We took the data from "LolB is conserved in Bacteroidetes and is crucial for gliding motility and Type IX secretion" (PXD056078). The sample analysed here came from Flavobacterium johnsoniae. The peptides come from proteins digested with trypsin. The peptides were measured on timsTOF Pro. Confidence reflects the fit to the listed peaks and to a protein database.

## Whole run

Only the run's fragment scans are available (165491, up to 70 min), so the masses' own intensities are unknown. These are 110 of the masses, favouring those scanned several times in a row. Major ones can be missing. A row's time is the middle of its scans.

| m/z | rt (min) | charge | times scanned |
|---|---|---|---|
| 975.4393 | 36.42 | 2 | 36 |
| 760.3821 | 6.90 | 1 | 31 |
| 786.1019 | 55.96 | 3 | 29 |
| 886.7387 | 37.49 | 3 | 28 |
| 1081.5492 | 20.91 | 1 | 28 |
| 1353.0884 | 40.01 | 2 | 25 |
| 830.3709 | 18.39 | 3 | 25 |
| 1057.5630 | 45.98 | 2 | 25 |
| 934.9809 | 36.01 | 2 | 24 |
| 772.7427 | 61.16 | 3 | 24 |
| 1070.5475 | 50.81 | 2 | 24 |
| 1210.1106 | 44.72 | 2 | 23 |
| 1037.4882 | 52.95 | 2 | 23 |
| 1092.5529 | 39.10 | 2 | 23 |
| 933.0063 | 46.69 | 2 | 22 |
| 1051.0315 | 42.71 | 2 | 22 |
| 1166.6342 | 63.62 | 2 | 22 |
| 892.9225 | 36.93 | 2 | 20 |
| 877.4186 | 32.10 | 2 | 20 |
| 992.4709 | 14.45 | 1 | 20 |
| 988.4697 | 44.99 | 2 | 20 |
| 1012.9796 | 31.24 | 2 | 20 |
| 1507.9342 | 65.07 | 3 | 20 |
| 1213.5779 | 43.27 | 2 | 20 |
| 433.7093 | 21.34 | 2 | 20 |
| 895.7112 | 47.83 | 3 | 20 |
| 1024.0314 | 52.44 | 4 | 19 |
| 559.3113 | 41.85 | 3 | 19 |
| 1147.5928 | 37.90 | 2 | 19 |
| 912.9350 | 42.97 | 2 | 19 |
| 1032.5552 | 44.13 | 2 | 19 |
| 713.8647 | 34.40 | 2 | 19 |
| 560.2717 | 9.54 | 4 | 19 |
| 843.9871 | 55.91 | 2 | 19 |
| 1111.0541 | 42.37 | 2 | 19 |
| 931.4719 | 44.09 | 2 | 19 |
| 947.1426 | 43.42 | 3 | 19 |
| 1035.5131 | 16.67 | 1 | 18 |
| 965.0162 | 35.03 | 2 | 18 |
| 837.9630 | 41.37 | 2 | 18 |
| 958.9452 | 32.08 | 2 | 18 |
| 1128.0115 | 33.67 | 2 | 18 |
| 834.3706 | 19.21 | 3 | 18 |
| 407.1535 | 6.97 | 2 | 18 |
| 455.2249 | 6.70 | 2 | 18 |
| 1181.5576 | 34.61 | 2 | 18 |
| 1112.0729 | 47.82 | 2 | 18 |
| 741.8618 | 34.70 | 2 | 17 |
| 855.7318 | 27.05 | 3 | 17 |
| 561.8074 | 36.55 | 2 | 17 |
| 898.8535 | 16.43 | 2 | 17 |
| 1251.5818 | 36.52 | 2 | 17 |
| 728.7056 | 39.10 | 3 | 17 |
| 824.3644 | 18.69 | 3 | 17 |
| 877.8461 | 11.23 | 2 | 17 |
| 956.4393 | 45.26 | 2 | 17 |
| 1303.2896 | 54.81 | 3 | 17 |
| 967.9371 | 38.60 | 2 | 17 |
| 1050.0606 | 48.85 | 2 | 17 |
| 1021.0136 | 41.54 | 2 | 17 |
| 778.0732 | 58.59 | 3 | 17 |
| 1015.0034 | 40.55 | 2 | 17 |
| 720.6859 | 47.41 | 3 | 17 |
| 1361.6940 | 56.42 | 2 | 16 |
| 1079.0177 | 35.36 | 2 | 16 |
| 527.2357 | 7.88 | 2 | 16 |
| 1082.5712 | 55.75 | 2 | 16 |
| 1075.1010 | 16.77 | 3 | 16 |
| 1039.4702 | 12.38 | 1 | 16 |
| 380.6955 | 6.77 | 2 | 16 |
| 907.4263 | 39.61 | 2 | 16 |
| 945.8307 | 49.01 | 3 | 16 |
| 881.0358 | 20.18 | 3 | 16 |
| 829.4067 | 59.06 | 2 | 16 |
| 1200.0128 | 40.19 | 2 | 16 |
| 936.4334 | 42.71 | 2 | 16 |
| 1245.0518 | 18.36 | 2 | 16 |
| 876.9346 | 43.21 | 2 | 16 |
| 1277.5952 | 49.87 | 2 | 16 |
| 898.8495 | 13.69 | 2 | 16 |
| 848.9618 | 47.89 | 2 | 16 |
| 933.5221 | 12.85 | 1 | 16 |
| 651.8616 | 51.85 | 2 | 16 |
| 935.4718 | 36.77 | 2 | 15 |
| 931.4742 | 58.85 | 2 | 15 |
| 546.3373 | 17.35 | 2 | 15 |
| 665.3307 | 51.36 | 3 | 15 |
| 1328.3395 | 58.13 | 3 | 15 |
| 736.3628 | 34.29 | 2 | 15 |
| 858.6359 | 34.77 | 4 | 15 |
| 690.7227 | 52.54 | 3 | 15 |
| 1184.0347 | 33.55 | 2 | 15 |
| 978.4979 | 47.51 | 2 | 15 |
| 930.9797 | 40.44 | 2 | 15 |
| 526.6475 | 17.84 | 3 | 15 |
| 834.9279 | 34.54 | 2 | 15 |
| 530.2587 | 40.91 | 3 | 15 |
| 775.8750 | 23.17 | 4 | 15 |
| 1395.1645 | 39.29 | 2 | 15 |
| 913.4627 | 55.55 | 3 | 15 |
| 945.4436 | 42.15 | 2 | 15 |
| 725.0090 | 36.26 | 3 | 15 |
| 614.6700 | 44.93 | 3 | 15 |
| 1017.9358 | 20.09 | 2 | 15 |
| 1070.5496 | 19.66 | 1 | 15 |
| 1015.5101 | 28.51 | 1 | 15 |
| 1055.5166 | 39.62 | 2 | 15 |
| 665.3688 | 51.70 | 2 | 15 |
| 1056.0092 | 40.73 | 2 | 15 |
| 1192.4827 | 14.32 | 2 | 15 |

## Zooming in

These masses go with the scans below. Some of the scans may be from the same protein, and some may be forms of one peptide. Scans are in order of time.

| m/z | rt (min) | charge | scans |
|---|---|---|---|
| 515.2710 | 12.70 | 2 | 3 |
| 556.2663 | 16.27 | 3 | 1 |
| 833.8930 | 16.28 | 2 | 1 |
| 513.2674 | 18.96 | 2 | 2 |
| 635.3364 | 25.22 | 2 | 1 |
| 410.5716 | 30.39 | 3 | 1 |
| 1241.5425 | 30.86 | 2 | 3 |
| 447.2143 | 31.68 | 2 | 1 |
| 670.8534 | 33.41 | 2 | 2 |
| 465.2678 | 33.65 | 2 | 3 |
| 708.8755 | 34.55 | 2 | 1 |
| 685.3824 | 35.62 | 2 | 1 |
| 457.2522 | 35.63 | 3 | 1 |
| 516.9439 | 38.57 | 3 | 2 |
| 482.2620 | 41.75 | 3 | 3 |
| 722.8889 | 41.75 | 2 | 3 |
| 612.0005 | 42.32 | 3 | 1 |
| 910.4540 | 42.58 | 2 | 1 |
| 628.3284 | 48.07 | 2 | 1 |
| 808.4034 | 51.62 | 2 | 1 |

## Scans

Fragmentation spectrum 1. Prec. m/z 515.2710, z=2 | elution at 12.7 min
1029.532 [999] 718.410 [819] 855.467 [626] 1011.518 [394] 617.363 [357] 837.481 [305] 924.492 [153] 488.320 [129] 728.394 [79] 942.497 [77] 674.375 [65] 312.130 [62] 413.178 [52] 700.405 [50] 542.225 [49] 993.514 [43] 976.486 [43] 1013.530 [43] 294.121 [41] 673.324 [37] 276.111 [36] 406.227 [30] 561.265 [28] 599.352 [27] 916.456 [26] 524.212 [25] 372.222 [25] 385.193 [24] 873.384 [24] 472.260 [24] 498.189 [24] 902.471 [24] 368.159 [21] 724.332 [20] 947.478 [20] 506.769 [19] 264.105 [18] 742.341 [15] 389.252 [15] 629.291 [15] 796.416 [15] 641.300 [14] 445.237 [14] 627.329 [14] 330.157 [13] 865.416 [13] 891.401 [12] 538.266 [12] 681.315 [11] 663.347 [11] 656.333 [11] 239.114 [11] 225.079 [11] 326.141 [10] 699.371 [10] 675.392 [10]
Plausible peptides:
  SSHTEVTLR (prob. 99%)
Identified fragments:
- 239.114: int HT
- 294.121: b3-H2O
- 312.130: b3
- 368.159: int HTE
- 372.222: y3-NH3
- 389.252: y3
- 413.178: b4
- 488.320: y4
- 524.212: b5-H2O
- 542.225: b5
- 599.352: y5-H2O
- 617.363: y5
- 641.300: b6
- 700.405: y6-H2O
- 718.410: y6
- 724.332: b7-H2O
- 742.341: b7
- 855.467: y7
- 924.492: y8-H2O
- 942.497: y8
- 1029.532: parent

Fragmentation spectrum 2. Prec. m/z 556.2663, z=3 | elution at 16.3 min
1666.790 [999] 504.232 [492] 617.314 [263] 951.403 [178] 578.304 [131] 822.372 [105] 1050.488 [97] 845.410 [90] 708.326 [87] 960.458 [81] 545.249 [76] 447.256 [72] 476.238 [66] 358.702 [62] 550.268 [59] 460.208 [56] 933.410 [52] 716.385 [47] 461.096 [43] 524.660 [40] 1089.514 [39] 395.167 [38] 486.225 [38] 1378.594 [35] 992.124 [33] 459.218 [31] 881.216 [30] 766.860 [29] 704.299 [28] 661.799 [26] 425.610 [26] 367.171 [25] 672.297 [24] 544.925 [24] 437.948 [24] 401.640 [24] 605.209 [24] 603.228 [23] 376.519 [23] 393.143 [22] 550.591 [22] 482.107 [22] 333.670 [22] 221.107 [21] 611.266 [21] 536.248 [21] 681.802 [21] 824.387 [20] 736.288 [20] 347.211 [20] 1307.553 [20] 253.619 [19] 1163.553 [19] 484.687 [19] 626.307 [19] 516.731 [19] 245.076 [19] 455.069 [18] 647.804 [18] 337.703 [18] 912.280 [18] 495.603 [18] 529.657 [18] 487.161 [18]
Plausible peptides:
  HQTHIVEDEMTGAAK (prob. 99%)
Identified fragments:
- 245.076: int ED
- 358.702: b6²⁺
- 367.171: b3
- 447.256: y5
- 476.238: a4
- 486.225: b4-H2O
- 504.232: b4
- 516.731: y10-H2O²⁺
- 536.248: b9-H2O²⁺
- 545.249: b9²⁺
- 550.268: parent-H2O³⁺
- 550.591: parent-NH3³⁺
- 578.304: y6
- 617.314: b5
- 716.385: b6
- 822.372: y8
- 845.410: b7
- 933.410: y9-H2O
- 951.403: y9
- 960.458: b8
- 1050.488: y10
- 1089.514: b9
- 1163.553: y11
- 1378.594: b12
- 1666.790: parent

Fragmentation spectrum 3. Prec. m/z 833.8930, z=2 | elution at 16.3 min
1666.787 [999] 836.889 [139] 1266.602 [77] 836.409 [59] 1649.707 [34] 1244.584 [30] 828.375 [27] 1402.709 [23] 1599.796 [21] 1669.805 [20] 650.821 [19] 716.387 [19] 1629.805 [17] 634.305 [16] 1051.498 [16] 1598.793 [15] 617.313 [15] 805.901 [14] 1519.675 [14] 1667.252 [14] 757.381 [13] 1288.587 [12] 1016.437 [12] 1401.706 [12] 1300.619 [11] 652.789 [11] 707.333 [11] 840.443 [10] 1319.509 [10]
Plausible peptides:
  HQTHIVEDEMTGAAK (prob. 90%)
Identified fragments:
- 617.313: b5
- 650.821: y12²⁺
- 652.789: b11-NH3²⁺
- 707.333: y7
- 716.387: b6
- 1300.619: y12
- 1666.787: parent

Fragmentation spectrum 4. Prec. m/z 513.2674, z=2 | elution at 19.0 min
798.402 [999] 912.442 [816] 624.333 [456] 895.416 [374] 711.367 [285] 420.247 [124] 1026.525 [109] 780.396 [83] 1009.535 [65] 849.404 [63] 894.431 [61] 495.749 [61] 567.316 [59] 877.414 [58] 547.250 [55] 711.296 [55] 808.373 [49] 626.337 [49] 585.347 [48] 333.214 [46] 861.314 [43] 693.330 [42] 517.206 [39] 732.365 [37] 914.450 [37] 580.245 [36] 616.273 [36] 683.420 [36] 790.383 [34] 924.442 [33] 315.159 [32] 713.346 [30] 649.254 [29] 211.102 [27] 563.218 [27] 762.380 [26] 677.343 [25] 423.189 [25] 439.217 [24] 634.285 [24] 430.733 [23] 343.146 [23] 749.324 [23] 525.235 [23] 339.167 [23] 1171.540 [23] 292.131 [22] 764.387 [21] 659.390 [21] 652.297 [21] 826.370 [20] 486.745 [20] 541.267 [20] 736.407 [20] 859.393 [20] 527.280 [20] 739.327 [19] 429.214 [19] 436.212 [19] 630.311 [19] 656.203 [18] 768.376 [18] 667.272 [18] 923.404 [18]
Plausible peptides:
  INSSGFSSVK (prob. 99%)
Identified fragments:
- 292.131: int SGF
- 333.214: y3
- 420.247: y4
- 567.316: y5
- 624.333: y6
- 693.330: b7
- 711.367: y7
- 780.396: y8-H2O
- 798.402: y8
- 894.431: y9-H2O
- 895.416: y9-NH3
- 912.442: y9

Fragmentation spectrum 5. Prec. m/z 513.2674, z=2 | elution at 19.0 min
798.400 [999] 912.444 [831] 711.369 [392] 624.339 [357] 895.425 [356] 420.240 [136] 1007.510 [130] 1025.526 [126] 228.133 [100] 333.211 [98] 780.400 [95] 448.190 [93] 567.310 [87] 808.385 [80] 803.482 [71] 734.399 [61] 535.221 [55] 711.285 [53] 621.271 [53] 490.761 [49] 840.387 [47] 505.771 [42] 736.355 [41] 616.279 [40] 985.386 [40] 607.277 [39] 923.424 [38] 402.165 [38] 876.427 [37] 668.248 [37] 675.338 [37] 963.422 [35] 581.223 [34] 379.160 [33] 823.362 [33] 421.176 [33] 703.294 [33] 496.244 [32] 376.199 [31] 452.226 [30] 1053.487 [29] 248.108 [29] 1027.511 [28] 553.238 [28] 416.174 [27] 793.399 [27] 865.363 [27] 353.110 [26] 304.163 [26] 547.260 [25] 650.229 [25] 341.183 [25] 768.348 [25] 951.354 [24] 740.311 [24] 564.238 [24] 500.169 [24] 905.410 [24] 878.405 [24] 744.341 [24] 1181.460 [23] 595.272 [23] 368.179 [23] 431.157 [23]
Same precursor as scan 4 and at about the same time. Recurring here: that scan's y3, y4, y5, y6, y7, y8 and y9.
Plausible peptides:
  INSSGFSSVK (prob. 99%)
Identified fragments:
- 228.133: b2
- 304.163: y6-NH3²⁺
- 333.211: y3
- 379.160: int SSGF
- 420.240: y4
- 567.310: y5
- 624.339: y6
- 711.369: y7
- 780.400: y8-H2O
- 798.400: y8
- 895.425: y9-NH3
- 912.444: y9
- 1025.526: parent

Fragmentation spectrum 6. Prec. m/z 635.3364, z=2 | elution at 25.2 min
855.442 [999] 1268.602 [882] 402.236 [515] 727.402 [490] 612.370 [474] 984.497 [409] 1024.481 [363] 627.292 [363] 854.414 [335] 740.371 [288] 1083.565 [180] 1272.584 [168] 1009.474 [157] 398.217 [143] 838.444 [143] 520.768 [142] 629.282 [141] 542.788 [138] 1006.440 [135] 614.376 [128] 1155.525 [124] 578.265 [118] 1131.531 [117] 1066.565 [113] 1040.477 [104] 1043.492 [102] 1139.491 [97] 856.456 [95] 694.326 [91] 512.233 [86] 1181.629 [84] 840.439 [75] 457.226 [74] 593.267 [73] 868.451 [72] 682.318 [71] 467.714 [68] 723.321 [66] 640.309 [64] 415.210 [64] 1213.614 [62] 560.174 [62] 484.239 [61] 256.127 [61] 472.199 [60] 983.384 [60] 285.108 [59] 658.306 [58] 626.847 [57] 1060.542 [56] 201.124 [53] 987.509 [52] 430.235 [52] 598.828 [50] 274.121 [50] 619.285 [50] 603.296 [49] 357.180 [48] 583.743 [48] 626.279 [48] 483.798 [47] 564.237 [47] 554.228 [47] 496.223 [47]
Plausible peptides:
  SVVEQDPLPGTK (prob. 99%)
Identified fragments:
- 256.127: int PGT
- 357.180: int VEQ
- 402.236: y4
- 484.239: y9-NH3²⁺
- 612.370: y6
- 658.306: b6
- 727.402: y7
- 838.444: y8-NH3
- 855.442: y8
- 868.451: b8
- 984.497: y9
- 1083.565: y10

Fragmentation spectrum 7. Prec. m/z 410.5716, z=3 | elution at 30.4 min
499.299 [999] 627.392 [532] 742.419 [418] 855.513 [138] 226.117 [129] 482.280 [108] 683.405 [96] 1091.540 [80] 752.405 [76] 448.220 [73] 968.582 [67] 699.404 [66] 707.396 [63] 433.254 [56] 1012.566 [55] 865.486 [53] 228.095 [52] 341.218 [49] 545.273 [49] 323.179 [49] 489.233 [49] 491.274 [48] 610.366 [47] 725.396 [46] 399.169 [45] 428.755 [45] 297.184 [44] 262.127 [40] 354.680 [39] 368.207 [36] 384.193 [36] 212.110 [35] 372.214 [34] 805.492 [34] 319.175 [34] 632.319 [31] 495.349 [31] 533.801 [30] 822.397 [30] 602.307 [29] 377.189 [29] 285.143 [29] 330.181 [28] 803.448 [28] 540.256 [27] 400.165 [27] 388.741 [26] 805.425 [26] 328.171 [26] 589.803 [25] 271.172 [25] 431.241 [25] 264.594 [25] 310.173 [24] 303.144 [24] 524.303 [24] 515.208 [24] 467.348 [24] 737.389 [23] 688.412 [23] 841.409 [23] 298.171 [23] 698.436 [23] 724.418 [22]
Plausible peptides:
  FNIIDKPNLR (prob. 99%)
Identified fragments:
- 271.172: y2-NH3
- 341.218: int NII
- 482.280: y4-NH3
- 499.299: y4
- 610.366: y5-NH3
- 627.392: y5
- 724.418: y6-H2O
- 725.396: y6-NH3
- 742.419: y6
- 855.513: y7
- 968.582: y8

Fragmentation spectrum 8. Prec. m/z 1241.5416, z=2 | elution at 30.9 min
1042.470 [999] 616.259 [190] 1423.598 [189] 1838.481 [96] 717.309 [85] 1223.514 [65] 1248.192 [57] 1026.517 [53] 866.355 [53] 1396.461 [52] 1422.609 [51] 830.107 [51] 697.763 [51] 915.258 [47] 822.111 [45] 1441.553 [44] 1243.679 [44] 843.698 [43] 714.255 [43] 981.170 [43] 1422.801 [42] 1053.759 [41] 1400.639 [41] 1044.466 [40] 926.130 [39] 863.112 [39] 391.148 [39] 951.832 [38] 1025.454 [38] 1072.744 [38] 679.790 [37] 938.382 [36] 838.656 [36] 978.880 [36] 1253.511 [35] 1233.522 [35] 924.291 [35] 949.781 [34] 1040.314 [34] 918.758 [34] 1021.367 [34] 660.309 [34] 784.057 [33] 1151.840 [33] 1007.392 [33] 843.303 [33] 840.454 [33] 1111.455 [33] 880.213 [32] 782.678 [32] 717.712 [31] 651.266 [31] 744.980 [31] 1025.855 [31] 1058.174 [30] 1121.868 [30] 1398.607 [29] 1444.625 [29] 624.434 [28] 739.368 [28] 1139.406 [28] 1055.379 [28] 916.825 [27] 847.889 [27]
Plausible peptides:
  ASYVDDSQADSTTVPVETPQDEQ (prob. 90%)
Identified fragments:
- 391.148: y3
- 616.259: y5
- 651.266: b6
- 717.309: y6
- 866.355: b8
- 1025.454: y9-NH3
- 1042.470: y9
- 1422.609: b14-H2O
- 1423.598: b14-NH3

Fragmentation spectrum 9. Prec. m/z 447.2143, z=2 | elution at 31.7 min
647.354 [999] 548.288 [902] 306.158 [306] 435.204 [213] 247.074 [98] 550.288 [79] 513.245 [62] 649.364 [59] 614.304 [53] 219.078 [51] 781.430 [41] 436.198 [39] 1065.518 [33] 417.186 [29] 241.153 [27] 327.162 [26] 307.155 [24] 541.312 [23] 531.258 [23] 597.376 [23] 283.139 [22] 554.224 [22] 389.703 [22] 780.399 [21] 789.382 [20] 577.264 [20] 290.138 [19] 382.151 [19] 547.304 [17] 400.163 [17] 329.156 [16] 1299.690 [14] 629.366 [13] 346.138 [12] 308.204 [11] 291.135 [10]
Plausible peptides:
  DMVLEMR (prob. 99%)
Identified fragments:
- 219.078: a2
- 247.074: b2
- 306.158: y2
- 346.138: b3
- 389.703: y6²⁺
- 417.186: y3-H2O
- 435.204: y3
- 531.258: y4-NH3
- 548.288: y4
- 647.354: y5

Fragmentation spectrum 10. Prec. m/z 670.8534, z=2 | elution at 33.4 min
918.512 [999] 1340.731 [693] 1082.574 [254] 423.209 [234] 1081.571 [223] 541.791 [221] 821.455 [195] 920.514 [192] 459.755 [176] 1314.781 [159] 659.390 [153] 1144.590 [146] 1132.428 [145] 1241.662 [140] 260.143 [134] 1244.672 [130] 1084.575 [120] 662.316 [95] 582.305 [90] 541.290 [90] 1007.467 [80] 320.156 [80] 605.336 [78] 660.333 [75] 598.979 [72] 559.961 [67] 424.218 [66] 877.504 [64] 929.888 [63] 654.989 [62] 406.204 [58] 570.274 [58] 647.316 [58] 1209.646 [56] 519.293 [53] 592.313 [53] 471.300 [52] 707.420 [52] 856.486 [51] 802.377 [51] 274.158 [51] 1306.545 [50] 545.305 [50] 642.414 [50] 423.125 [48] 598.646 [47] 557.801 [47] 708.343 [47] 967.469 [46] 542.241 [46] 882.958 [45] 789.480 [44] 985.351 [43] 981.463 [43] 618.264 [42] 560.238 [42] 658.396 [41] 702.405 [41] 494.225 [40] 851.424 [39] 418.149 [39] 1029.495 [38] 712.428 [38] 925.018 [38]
Plausible peptides:
  MKYPYIEIAGR (prob. 99%)
Identified fragments:
- 260.143: b2
- 423.209: b3
- 459.755: y8²⁺
- 541.290: y9²⁺
- 545.305: y5
- 605.336: y10²⁺
- 658.396: y6
- 821.455: y7
- 918.512: y8
- 1081.571: y9
- 1082.574: y9 13C

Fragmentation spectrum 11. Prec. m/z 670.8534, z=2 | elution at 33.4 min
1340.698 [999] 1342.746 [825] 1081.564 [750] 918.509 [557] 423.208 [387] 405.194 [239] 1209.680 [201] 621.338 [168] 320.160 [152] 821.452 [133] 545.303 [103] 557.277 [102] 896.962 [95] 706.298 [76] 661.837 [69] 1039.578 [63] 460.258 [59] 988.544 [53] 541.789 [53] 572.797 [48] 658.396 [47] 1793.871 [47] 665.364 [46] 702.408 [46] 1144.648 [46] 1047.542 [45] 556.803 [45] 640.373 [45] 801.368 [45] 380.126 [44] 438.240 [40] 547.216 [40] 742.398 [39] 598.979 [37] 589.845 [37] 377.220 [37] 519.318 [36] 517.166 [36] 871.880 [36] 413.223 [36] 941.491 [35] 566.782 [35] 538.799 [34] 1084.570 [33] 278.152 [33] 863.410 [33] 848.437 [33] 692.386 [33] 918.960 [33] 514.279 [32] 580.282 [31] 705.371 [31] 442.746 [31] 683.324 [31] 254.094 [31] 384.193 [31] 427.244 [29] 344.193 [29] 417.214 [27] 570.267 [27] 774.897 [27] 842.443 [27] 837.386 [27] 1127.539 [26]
The same precursor as scan 10 and at about the same time. Shared peaks include that scan's b3, y5, y6, y7, y8 and y9.
Plausible peptides:
  MKYPYIEIAGR (prob. 99%)
Identified fragments:
- 405.194: b3-H2O
- 423.208: b3
- 545.303: y5
- 640.373: y6-H2O
- 658.396: y6
- 661.837: parent-H2O²⁺
- 683.324: b5
- 821.452: y7
- 918.509: y8
- 1081.564: y9
- 1209.680: y10

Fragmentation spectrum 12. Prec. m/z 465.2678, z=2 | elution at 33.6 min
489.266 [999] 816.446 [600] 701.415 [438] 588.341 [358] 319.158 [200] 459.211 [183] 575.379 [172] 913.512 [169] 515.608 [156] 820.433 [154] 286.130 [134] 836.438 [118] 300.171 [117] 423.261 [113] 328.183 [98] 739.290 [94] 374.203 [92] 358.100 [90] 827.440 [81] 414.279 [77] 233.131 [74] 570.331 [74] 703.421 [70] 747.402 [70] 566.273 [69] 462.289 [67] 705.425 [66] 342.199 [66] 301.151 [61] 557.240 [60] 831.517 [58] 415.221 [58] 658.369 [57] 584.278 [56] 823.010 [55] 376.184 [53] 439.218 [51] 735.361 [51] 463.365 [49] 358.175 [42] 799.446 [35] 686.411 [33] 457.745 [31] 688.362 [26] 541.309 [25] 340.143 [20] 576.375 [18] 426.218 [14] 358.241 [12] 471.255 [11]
Plausible peptides:
  IDLVLGDGK (prob. 99%)
Identified fragments:
- 301.151: y3-H2O
- 319.158: y3
- 342.199: b3
- 358.175: y4-H2O
- 376.184: y4
- 423.261: b4-H2O
- 471.255: y5-H2O
- 489.266: y5
- 570.331: y6-H2O
- 588.341: y6
- 701.415: y7
- 816.446: y8

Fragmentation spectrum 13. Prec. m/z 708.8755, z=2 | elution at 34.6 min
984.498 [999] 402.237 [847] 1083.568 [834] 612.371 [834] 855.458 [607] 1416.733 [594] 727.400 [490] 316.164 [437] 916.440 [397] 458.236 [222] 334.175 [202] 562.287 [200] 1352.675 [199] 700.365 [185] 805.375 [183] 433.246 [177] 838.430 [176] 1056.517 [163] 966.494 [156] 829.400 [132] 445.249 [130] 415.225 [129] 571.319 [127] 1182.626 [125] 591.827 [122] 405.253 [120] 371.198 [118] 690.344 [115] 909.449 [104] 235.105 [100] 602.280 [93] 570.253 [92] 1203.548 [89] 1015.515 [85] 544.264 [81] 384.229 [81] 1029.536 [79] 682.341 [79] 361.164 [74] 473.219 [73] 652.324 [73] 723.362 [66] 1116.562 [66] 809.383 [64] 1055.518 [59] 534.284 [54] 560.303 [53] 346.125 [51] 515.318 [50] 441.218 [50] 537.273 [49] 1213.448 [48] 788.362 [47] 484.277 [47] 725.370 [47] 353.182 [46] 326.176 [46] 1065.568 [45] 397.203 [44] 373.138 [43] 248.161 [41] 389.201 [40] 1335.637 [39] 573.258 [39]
Against scan 6, this peptide measures about 147.08 Da heavier. Shared peaks include that scan's y4, y6, y7, y8, y9 and y10. Shifted by that mass: scan 6's b6 to 805.375 (b7 here), b8 to 1015.515 (b9 here).
Plausible peptides:
  FSVVEQDPLPGTK (prob. 99%)
Identified fragments:
- 235.105: b2
- 248.161: y2
- 316.164: b3-H2O
- 334.175: b3
- 373.138: int EQD
- 384.229: y4-H2O
- 402.237: y4
- 405.253: a4
- 433.246: b4
- 515.318: y5
- 562.287: b5
- 591.827: y11²⁺
- 612.371: y6
- 690.344: b6
- 700.365: parent-NH3²⁺
- 727.400: y7
- 805.375: b7
- 838.430: y8-NH3
- 855.458: y8
- 966.494: y9-H2O
- 984.498: y9
- 1015.515: b9
- 1065.568: y10-H2O
- 1083.568: y10
- 1182.626: y11
- 1416.733: parent

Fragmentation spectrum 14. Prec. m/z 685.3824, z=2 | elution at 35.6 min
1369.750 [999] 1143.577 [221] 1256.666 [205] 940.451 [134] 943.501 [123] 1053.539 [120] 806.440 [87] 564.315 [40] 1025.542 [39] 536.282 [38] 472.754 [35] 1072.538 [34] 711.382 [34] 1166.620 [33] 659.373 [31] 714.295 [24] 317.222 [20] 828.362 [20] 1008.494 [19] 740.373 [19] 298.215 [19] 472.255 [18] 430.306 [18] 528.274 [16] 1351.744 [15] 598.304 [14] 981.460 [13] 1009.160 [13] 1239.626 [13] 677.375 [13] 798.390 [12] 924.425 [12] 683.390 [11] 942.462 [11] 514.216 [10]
Plausible peptides:
  ILAEHFNDLIGK (prob. 99%)
Identified fragments:
- 298.215: b3
- 317.222: y3
- 430.306: y4
- 472.255: y8²⁺
- 564.315: b5
- 659.373: y6
- 683.390: a6
- 711.382: b6
- 806.440: y7
- 940.451: b8
- 943.501: y8
- 1025.542: a9
- 1053.539: b9
- 1072.538: y9
- 1143.577: y10
- 1166.620: b10
- 1239.626: y11-NH3
- 1256.666: y11
- 1369.750: parent

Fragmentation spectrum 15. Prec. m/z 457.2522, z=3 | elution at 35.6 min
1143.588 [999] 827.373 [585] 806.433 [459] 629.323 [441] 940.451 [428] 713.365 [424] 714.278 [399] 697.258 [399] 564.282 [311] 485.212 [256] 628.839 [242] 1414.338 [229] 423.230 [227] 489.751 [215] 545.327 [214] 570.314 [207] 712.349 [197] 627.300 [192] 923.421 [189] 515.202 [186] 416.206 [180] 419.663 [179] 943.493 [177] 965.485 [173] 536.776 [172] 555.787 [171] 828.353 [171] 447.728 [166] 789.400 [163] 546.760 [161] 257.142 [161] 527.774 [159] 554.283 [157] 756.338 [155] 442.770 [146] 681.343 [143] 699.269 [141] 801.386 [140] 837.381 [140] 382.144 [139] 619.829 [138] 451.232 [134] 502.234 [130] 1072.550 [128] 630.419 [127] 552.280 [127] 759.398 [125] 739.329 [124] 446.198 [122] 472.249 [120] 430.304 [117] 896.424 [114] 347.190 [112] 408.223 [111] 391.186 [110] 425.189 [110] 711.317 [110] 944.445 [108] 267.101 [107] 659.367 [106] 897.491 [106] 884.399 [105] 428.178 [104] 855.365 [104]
The same neutral mass as scan 14, at another charge and at about the same time. Recurring here: that scan's b8, y4, y6, y7, y8, y8²⁺, y9 and y10.
Plausible peptides:
  ILAEHFNDLIGK (prob. 99%)
Identified fragments:
- 347.190: b6-H2O²⁺
- 430.304: y4
- 451.232: int LAEH
- 472.249: y8²⁺
- 485.212: int AEHF
- 527.774: y9-H2O²⁺
- 536.776: y9²⁺
- 545.327: y5
- 619.829: y11-H2O²⁺
- 628.839: y11²⁺
- 659.367: y6
- 789.400: y7-NH3
- 806.433: y7
- 923.421: b8-NH3
- 940.451: b8
- 943.493: y8
- 1072.550: y9
- 1143.588: y10

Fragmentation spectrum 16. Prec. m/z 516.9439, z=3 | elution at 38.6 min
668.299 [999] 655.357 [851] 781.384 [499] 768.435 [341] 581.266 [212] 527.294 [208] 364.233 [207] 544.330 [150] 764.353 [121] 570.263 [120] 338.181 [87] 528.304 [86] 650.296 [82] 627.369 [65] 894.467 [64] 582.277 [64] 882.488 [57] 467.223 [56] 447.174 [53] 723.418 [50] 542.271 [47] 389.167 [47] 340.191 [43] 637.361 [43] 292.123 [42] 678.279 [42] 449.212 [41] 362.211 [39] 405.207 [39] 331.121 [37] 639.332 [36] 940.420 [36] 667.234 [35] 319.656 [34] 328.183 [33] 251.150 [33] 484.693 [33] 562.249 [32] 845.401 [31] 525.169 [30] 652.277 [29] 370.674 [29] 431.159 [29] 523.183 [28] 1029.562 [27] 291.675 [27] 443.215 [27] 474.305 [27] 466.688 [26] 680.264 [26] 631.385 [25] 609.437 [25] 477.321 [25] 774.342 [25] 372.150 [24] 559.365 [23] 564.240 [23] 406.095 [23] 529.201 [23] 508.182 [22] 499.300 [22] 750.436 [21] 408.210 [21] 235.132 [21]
Plausible peptides:
  LHLYQILSNEYR (prob. 99%)
Identified fragments:
- 251.150: b2
- 328.183: b5²⁺
- 338.181: y2
- 364.233: b3
- 449.212: y3-H2O
- 467.223: y3
- 499.300: a4
- 527.294: b4
- 542.271: int HLYQ
- 564.240: y4-NH3
- 581.266: y4
- 650.296: y5-H2O
- 655.357: b5
- 668.299: y5
- 750.436: b6-H2O
- 764.353: y6-NH3
- 768.435: b6
- 781.384: y6
- 894.467: y7

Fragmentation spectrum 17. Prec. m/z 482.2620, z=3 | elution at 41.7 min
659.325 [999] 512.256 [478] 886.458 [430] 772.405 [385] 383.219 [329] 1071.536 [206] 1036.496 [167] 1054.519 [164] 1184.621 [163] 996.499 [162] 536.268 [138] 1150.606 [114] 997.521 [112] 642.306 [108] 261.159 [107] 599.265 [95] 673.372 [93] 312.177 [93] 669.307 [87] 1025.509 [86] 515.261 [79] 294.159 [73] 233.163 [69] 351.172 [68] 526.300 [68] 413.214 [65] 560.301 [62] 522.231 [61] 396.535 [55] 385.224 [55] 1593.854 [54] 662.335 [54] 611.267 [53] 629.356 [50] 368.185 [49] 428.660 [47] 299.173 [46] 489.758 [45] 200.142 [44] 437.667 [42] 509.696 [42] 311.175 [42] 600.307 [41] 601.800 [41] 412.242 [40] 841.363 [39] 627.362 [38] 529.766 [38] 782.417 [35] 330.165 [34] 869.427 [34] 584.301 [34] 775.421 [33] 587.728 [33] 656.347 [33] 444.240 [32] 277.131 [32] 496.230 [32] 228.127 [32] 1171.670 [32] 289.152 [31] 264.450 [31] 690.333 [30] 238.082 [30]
Plausible peptides:
  LFLGQNIFEAHR (prob. 99%)
Identified fragments:
- 233.163: a2
- 261.159: b2
- 299.173: int LGQ
- 312.177: y2
- 330.165: y5²⁺
- 383.219: y3
- 413.214: int LGQN
- 512.256: y4
- 536.268: y9²⁺
- 584.301: y10-NH3²⁺
- 642.306: y5-NH3
- 656.347: b6-NH3
- 659.325: y5
- 673.372: b6
- 772.405: y6
- 869.427: y7-NH3
- 886.458: y7
- 996.499: y8-H2O
- 1054.519: y9-NH3
- 1071.536: y9
- 1184.621: y10

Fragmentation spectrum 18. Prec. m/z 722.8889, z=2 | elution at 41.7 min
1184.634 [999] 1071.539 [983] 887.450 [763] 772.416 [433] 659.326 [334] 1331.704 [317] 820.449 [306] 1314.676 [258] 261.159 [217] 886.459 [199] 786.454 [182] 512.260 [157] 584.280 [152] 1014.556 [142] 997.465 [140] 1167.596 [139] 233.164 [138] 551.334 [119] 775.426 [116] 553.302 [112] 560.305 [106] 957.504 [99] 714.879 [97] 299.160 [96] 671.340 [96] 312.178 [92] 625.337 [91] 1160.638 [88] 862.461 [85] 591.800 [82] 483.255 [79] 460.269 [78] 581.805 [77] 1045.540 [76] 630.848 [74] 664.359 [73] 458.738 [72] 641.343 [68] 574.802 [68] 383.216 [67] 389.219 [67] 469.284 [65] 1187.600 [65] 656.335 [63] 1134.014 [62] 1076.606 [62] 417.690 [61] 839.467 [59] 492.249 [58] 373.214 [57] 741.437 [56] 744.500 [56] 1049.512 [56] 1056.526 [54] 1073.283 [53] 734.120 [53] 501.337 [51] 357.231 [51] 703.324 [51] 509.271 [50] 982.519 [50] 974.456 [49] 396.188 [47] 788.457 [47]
Same neutral mass as scan 17, at another charge and at about the same time. Recurring here: scan 17's y2, y3, y4, y5, y6, y7, y9 and y10.
Plausible peptides:
  LFLGQNIFEAHR (prob. 99%)
Identified fragments:
- 233.164: a2
- 261.159: b2
- 312.178: y2
- 383.216: y3
- 512.260: y4
- 656.335: b6-NH3
- 659.326: y5
- 772.416: y6
- 786.454: b7
- 886.459: y7
- 1045.540: b9-NH3
- 1071.539: y9
- 1167.596: y10-NH3
- 1184.634: y10
- 1314.676: y11-NH3
- 1331.704: y11

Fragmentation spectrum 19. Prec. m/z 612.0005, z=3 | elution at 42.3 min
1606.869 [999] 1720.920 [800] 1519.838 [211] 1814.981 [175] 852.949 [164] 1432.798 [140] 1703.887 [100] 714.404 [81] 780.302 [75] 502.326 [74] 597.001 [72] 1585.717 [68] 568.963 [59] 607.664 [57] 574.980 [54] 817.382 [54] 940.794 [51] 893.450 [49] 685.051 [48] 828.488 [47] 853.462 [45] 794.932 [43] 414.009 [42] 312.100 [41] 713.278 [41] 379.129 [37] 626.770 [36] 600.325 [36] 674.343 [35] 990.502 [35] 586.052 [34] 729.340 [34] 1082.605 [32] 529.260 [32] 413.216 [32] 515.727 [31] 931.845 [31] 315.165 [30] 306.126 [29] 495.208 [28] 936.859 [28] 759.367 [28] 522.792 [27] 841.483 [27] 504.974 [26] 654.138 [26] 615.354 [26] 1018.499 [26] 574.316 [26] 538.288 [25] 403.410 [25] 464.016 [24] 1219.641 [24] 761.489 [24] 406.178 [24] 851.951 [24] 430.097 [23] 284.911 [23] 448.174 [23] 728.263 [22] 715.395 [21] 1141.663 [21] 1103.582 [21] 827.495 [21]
Relative to scan 4, this peptide measures about 808.46 Da heavier. Moved by the same mass: that scan's y3 to 1141.663 (y10 here), y6 to 1432.798 (y13 here), y7 to 1519.838 (y14 here), y8 to 1606.869 (y15 here), y9 to 1720.920 (y16 here).
Plausible peptides:
  INSSGFSSVKIPDLIEK (prob. 99%)
Identified fragments:
- 315.165: b3
- 502.326: y4
- 600.325: y5-NH3
- 714.404: y6
- 794.932: y15-H2O²⁺
- 827.495: y7
- 851.951: y16-H2O²⁺
- 990.502: b10-NH3
- 1103.582: b11-NH3
- 1141.663: y10
- 1432.798: y13
- 1519.838: y14
- 1606.869: y15
- 1703.887: y16-NH3
- 1720.920: y16

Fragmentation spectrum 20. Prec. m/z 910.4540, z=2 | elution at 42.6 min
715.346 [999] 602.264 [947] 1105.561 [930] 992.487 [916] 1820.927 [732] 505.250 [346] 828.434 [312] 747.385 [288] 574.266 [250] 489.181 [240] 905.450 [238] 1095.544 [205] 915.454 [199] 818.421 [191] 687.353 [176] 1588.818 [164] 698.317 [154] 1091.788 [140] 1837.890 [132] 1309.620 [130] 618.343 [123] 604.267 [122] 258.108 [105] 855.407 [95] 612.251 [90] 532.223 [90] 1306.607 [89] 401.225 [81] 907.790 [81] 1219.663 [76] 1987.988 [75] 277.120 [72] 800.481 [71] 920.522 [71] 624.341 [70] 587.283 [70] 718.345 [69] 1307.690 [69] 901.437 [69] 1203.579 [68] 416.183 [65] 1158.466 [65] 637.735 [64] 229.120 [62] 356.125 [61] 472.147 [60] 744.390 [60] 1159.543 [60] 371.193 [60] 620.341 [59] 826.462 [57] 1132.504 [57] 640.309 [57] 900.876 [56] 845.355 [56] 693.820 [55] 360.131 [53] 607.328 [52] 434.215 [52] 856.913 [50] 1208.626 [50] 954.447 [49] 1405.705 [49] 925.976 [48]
Plausible peptides:
  AC(cam)QELIISSAEIAQMR (prob. 99%)
Identified fragments:
- 258.108: int QE
- 360.131: b3
- 371.193: int QEL
- 434.215: y3
- 472.147: b4-NH3
- 489.181: b4
- 505.250: y4
- 574.266: a5
- 602.264: b5
- 618.343: y5
- 687.353: a6
- 698.317: b6-NH3
- 715.346: b6
- 747.385: y6
- 818.421: y7
- 828.434: b7
- 901.437: parent-H2O²⁺
- 905.450: y8
- 915.454: b8
- 992.487: y9
- 1105.561: y10
- 1588.818: y14

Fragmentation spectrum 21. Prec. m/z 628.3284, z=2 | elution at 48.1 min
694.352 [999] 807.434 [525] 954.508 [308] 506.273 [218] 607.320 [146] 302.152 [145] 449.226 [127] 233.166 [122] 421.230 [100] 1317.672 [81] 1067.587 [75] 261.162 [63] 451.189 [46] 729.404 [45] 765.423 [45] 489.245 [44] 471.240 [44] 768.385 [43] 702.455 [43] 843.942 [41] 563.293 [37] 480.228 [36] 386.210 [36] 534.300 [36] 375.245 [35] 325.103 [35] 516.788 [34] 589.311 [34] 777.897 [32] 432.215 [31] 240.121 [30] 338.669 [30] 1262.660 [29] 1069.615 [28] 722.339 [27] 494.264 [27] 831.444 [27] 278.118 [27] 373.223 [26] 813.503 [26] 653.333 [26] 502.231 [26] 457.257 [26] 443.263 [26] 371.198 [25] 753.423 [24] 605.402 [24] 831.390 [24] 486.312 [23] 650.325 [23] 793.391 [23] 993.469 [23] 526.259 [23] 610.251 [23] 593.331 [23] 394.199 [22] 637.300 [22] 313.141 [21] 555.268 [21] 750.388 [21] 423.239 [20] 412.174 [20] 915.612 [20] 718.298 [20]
Plausible peptides:
  GMIFISTPFSR (prob. 99%)
Identified fragments:
- 233.166: int IF-CO
- 261.162: int IF
- 302.152: b3
- 338.669: y6-H2O²⁺
- 421.230: a4
- 449.226: b4
- 489.245: y4-NH3
- 506.273: y4
- 534.300: y9²⁺
- 589.311: y5-H2O
- 607.320: y5
- 694.352: y6
- 750.388: b7
- 807.434: y7
- 954.508: y8
- 1067.587: y9

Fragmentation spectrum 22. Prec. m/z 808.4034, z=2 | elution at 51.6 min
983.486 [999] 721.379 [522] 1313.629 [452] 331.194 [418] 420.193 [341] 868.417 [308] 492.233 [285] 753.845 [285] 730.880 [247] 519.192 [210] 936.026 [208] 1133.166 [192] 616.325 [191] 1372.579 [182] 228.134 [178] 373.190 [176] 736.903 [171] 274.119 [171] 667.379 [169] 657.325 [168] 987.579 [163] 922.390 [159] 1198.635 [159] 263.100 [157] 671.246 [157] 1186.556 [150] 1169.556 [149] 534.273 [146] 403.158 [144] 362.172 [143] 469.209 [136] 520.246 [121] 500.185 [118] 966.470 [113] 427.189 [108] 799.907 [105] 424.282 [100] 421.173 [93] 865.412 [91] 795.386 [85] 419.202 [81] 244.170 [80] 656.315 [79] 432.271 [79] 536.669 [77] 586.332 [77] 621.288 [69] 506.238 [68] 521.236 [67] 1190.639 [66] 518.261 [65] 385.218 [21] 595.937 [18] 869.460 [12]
Plausible peptides:
  VGFDTIDFGSFVSPK (prob. 90%)
Identified fragments:
- 244.170: y2
- 331.194: y3
- 419.202: b4
- 421.173: int GFDT
- 520.246: b5
- 721.379: y7
- 799.907: parent-NH3²⁺
- 966.470: y9-NH3
- 983.486: y9
- 1186.556: b11

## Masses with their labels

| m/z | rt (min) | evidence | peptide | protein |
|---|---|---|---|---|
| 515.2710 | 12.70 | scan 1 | SSHTEVTLR | UDP-N-acetylmuramyl pentapeptide phosphotransferase/UDP-N-acetylglucosamine-1-phosphate transferase (A5FN51) |
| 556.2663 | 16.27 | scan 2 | HQTHIVEDEMTGAAK | N-acetylneuraminate synthase (A5FN74) |
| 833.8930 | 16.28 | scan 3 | HQTHIVEDEMTGAAK | N-acetylneuraminate synthase (A5FN74) |
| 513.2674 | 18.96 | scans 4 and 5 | INSSGFSSVK | PASTA domain-containing protein (A0A1M5M3Z6) |
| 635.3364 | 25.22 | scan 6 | SVVEQDPLPGTK | PASTA domain-containing protein (A0A1M5M3Z6) |
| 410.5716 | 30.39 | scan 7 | FNIIDKPNLR | UDP-N-acetylmuramyl pentapeptide phosphotransferase/UDP-N-acetylglucosamine-1-phosphate transferase (A5FN51) |
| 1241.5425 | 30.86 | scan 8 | ASYVDDSQADSTTVPVETPQDEQ | PASTA domain-containing protein (A0A1M5M3Z6) |
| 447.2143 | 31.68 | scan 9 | DMVLEMR | PASTA domain-containing protein (A0A1M5M3Z6) |
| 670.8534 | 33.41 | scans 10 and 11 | MKYPYIEIAGR | N-acetylneuraminate synthase (A5FN74) |
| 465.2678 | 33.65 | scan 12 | IDLVLGDGK | PASTA domain-containing protein (A0A1M5M3Z6) |
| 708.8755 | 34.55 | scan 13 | FSVVEQDPLPGTK | PASTA domain-containing protein (A0A1M5M3Z6) |
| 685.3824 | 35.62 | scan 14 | ILAEHFNDLIGK | N-acetylneuraminate synthase (A5FN74) |
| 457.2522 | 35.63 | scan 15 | ILAEHFNDLIGK | N-acetylneuraminate synthase (A5FN74) |
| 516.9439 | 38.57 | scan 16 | LHLYQILSNEYR | UDP-N-acetylmuramyl pentapeptide phosphotransferase/UDP-N-acetylglucosamine-1-phosphate transferase (A5FN51) |
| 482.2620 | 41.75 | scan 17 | LFLGQNIFEAHR | UDP-N-acetylmuramyl pentapeptide phosphotransferase/UDP-N-acetylglucosamine-1-phosphate transferase (A5FN51) |
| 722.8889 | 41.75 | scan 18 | LFLGQNIFEAHR | UDP-N-acetylmuramyl pentapeptide phosphotransferase/UDP-N-acetylglucosamine-1-phosphate transferase (A5FN51) |
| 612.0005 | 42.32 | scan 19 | INSSGFSSVKIPDLIEK | PASTA domain-containing protein (A0A1M5M3Z6) |
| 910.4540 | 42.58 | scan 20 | AC(cam)QELIISSAEIAQMR | N-acetylneuraminate synthase (A5FN74) |
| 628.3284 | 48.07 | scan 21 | GMIFISTPFSR | N-acetylneuraminate synthase (A5FN74) |
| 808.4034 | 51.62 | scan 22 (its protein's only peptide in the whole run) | VGFDTIDFGSFVSPK | Hydroxymethylglutaryl-CoA lyase (A0A1M5PU29) (rests on one peptide) |

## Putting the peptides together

- Scans 1, 7, 16, 17 and 18: 4 peptides of UDP-N-acetylmuramyl pentapeptide phosphotransferase/UDP-N-acetylglucosamine-1-phosphate transferase (Fjoh_0336, A5FN51). These scans cover residues 24-42 and 237-260 of its 323 residues.
- Scans 2, 3, 10, 11, 14, 15, 20 and 21: 5 peptides of N-acetylneuraminate synthase (Fjoh_0305, A5FN74). These scans cover residues 1-11, 53-67, 103-113, 255-270 and 318-329 of its 347 residues.
- Scans 4, 5, 6, 8, 9, 12, 13 and 19: 7 peptides of PASTA domain-containing protein (SAMN05444388_10429, A0A1M5M3Z6). These scans cover residues 83-95, 106-122, 150-156 and 174-205 of its 205 residues.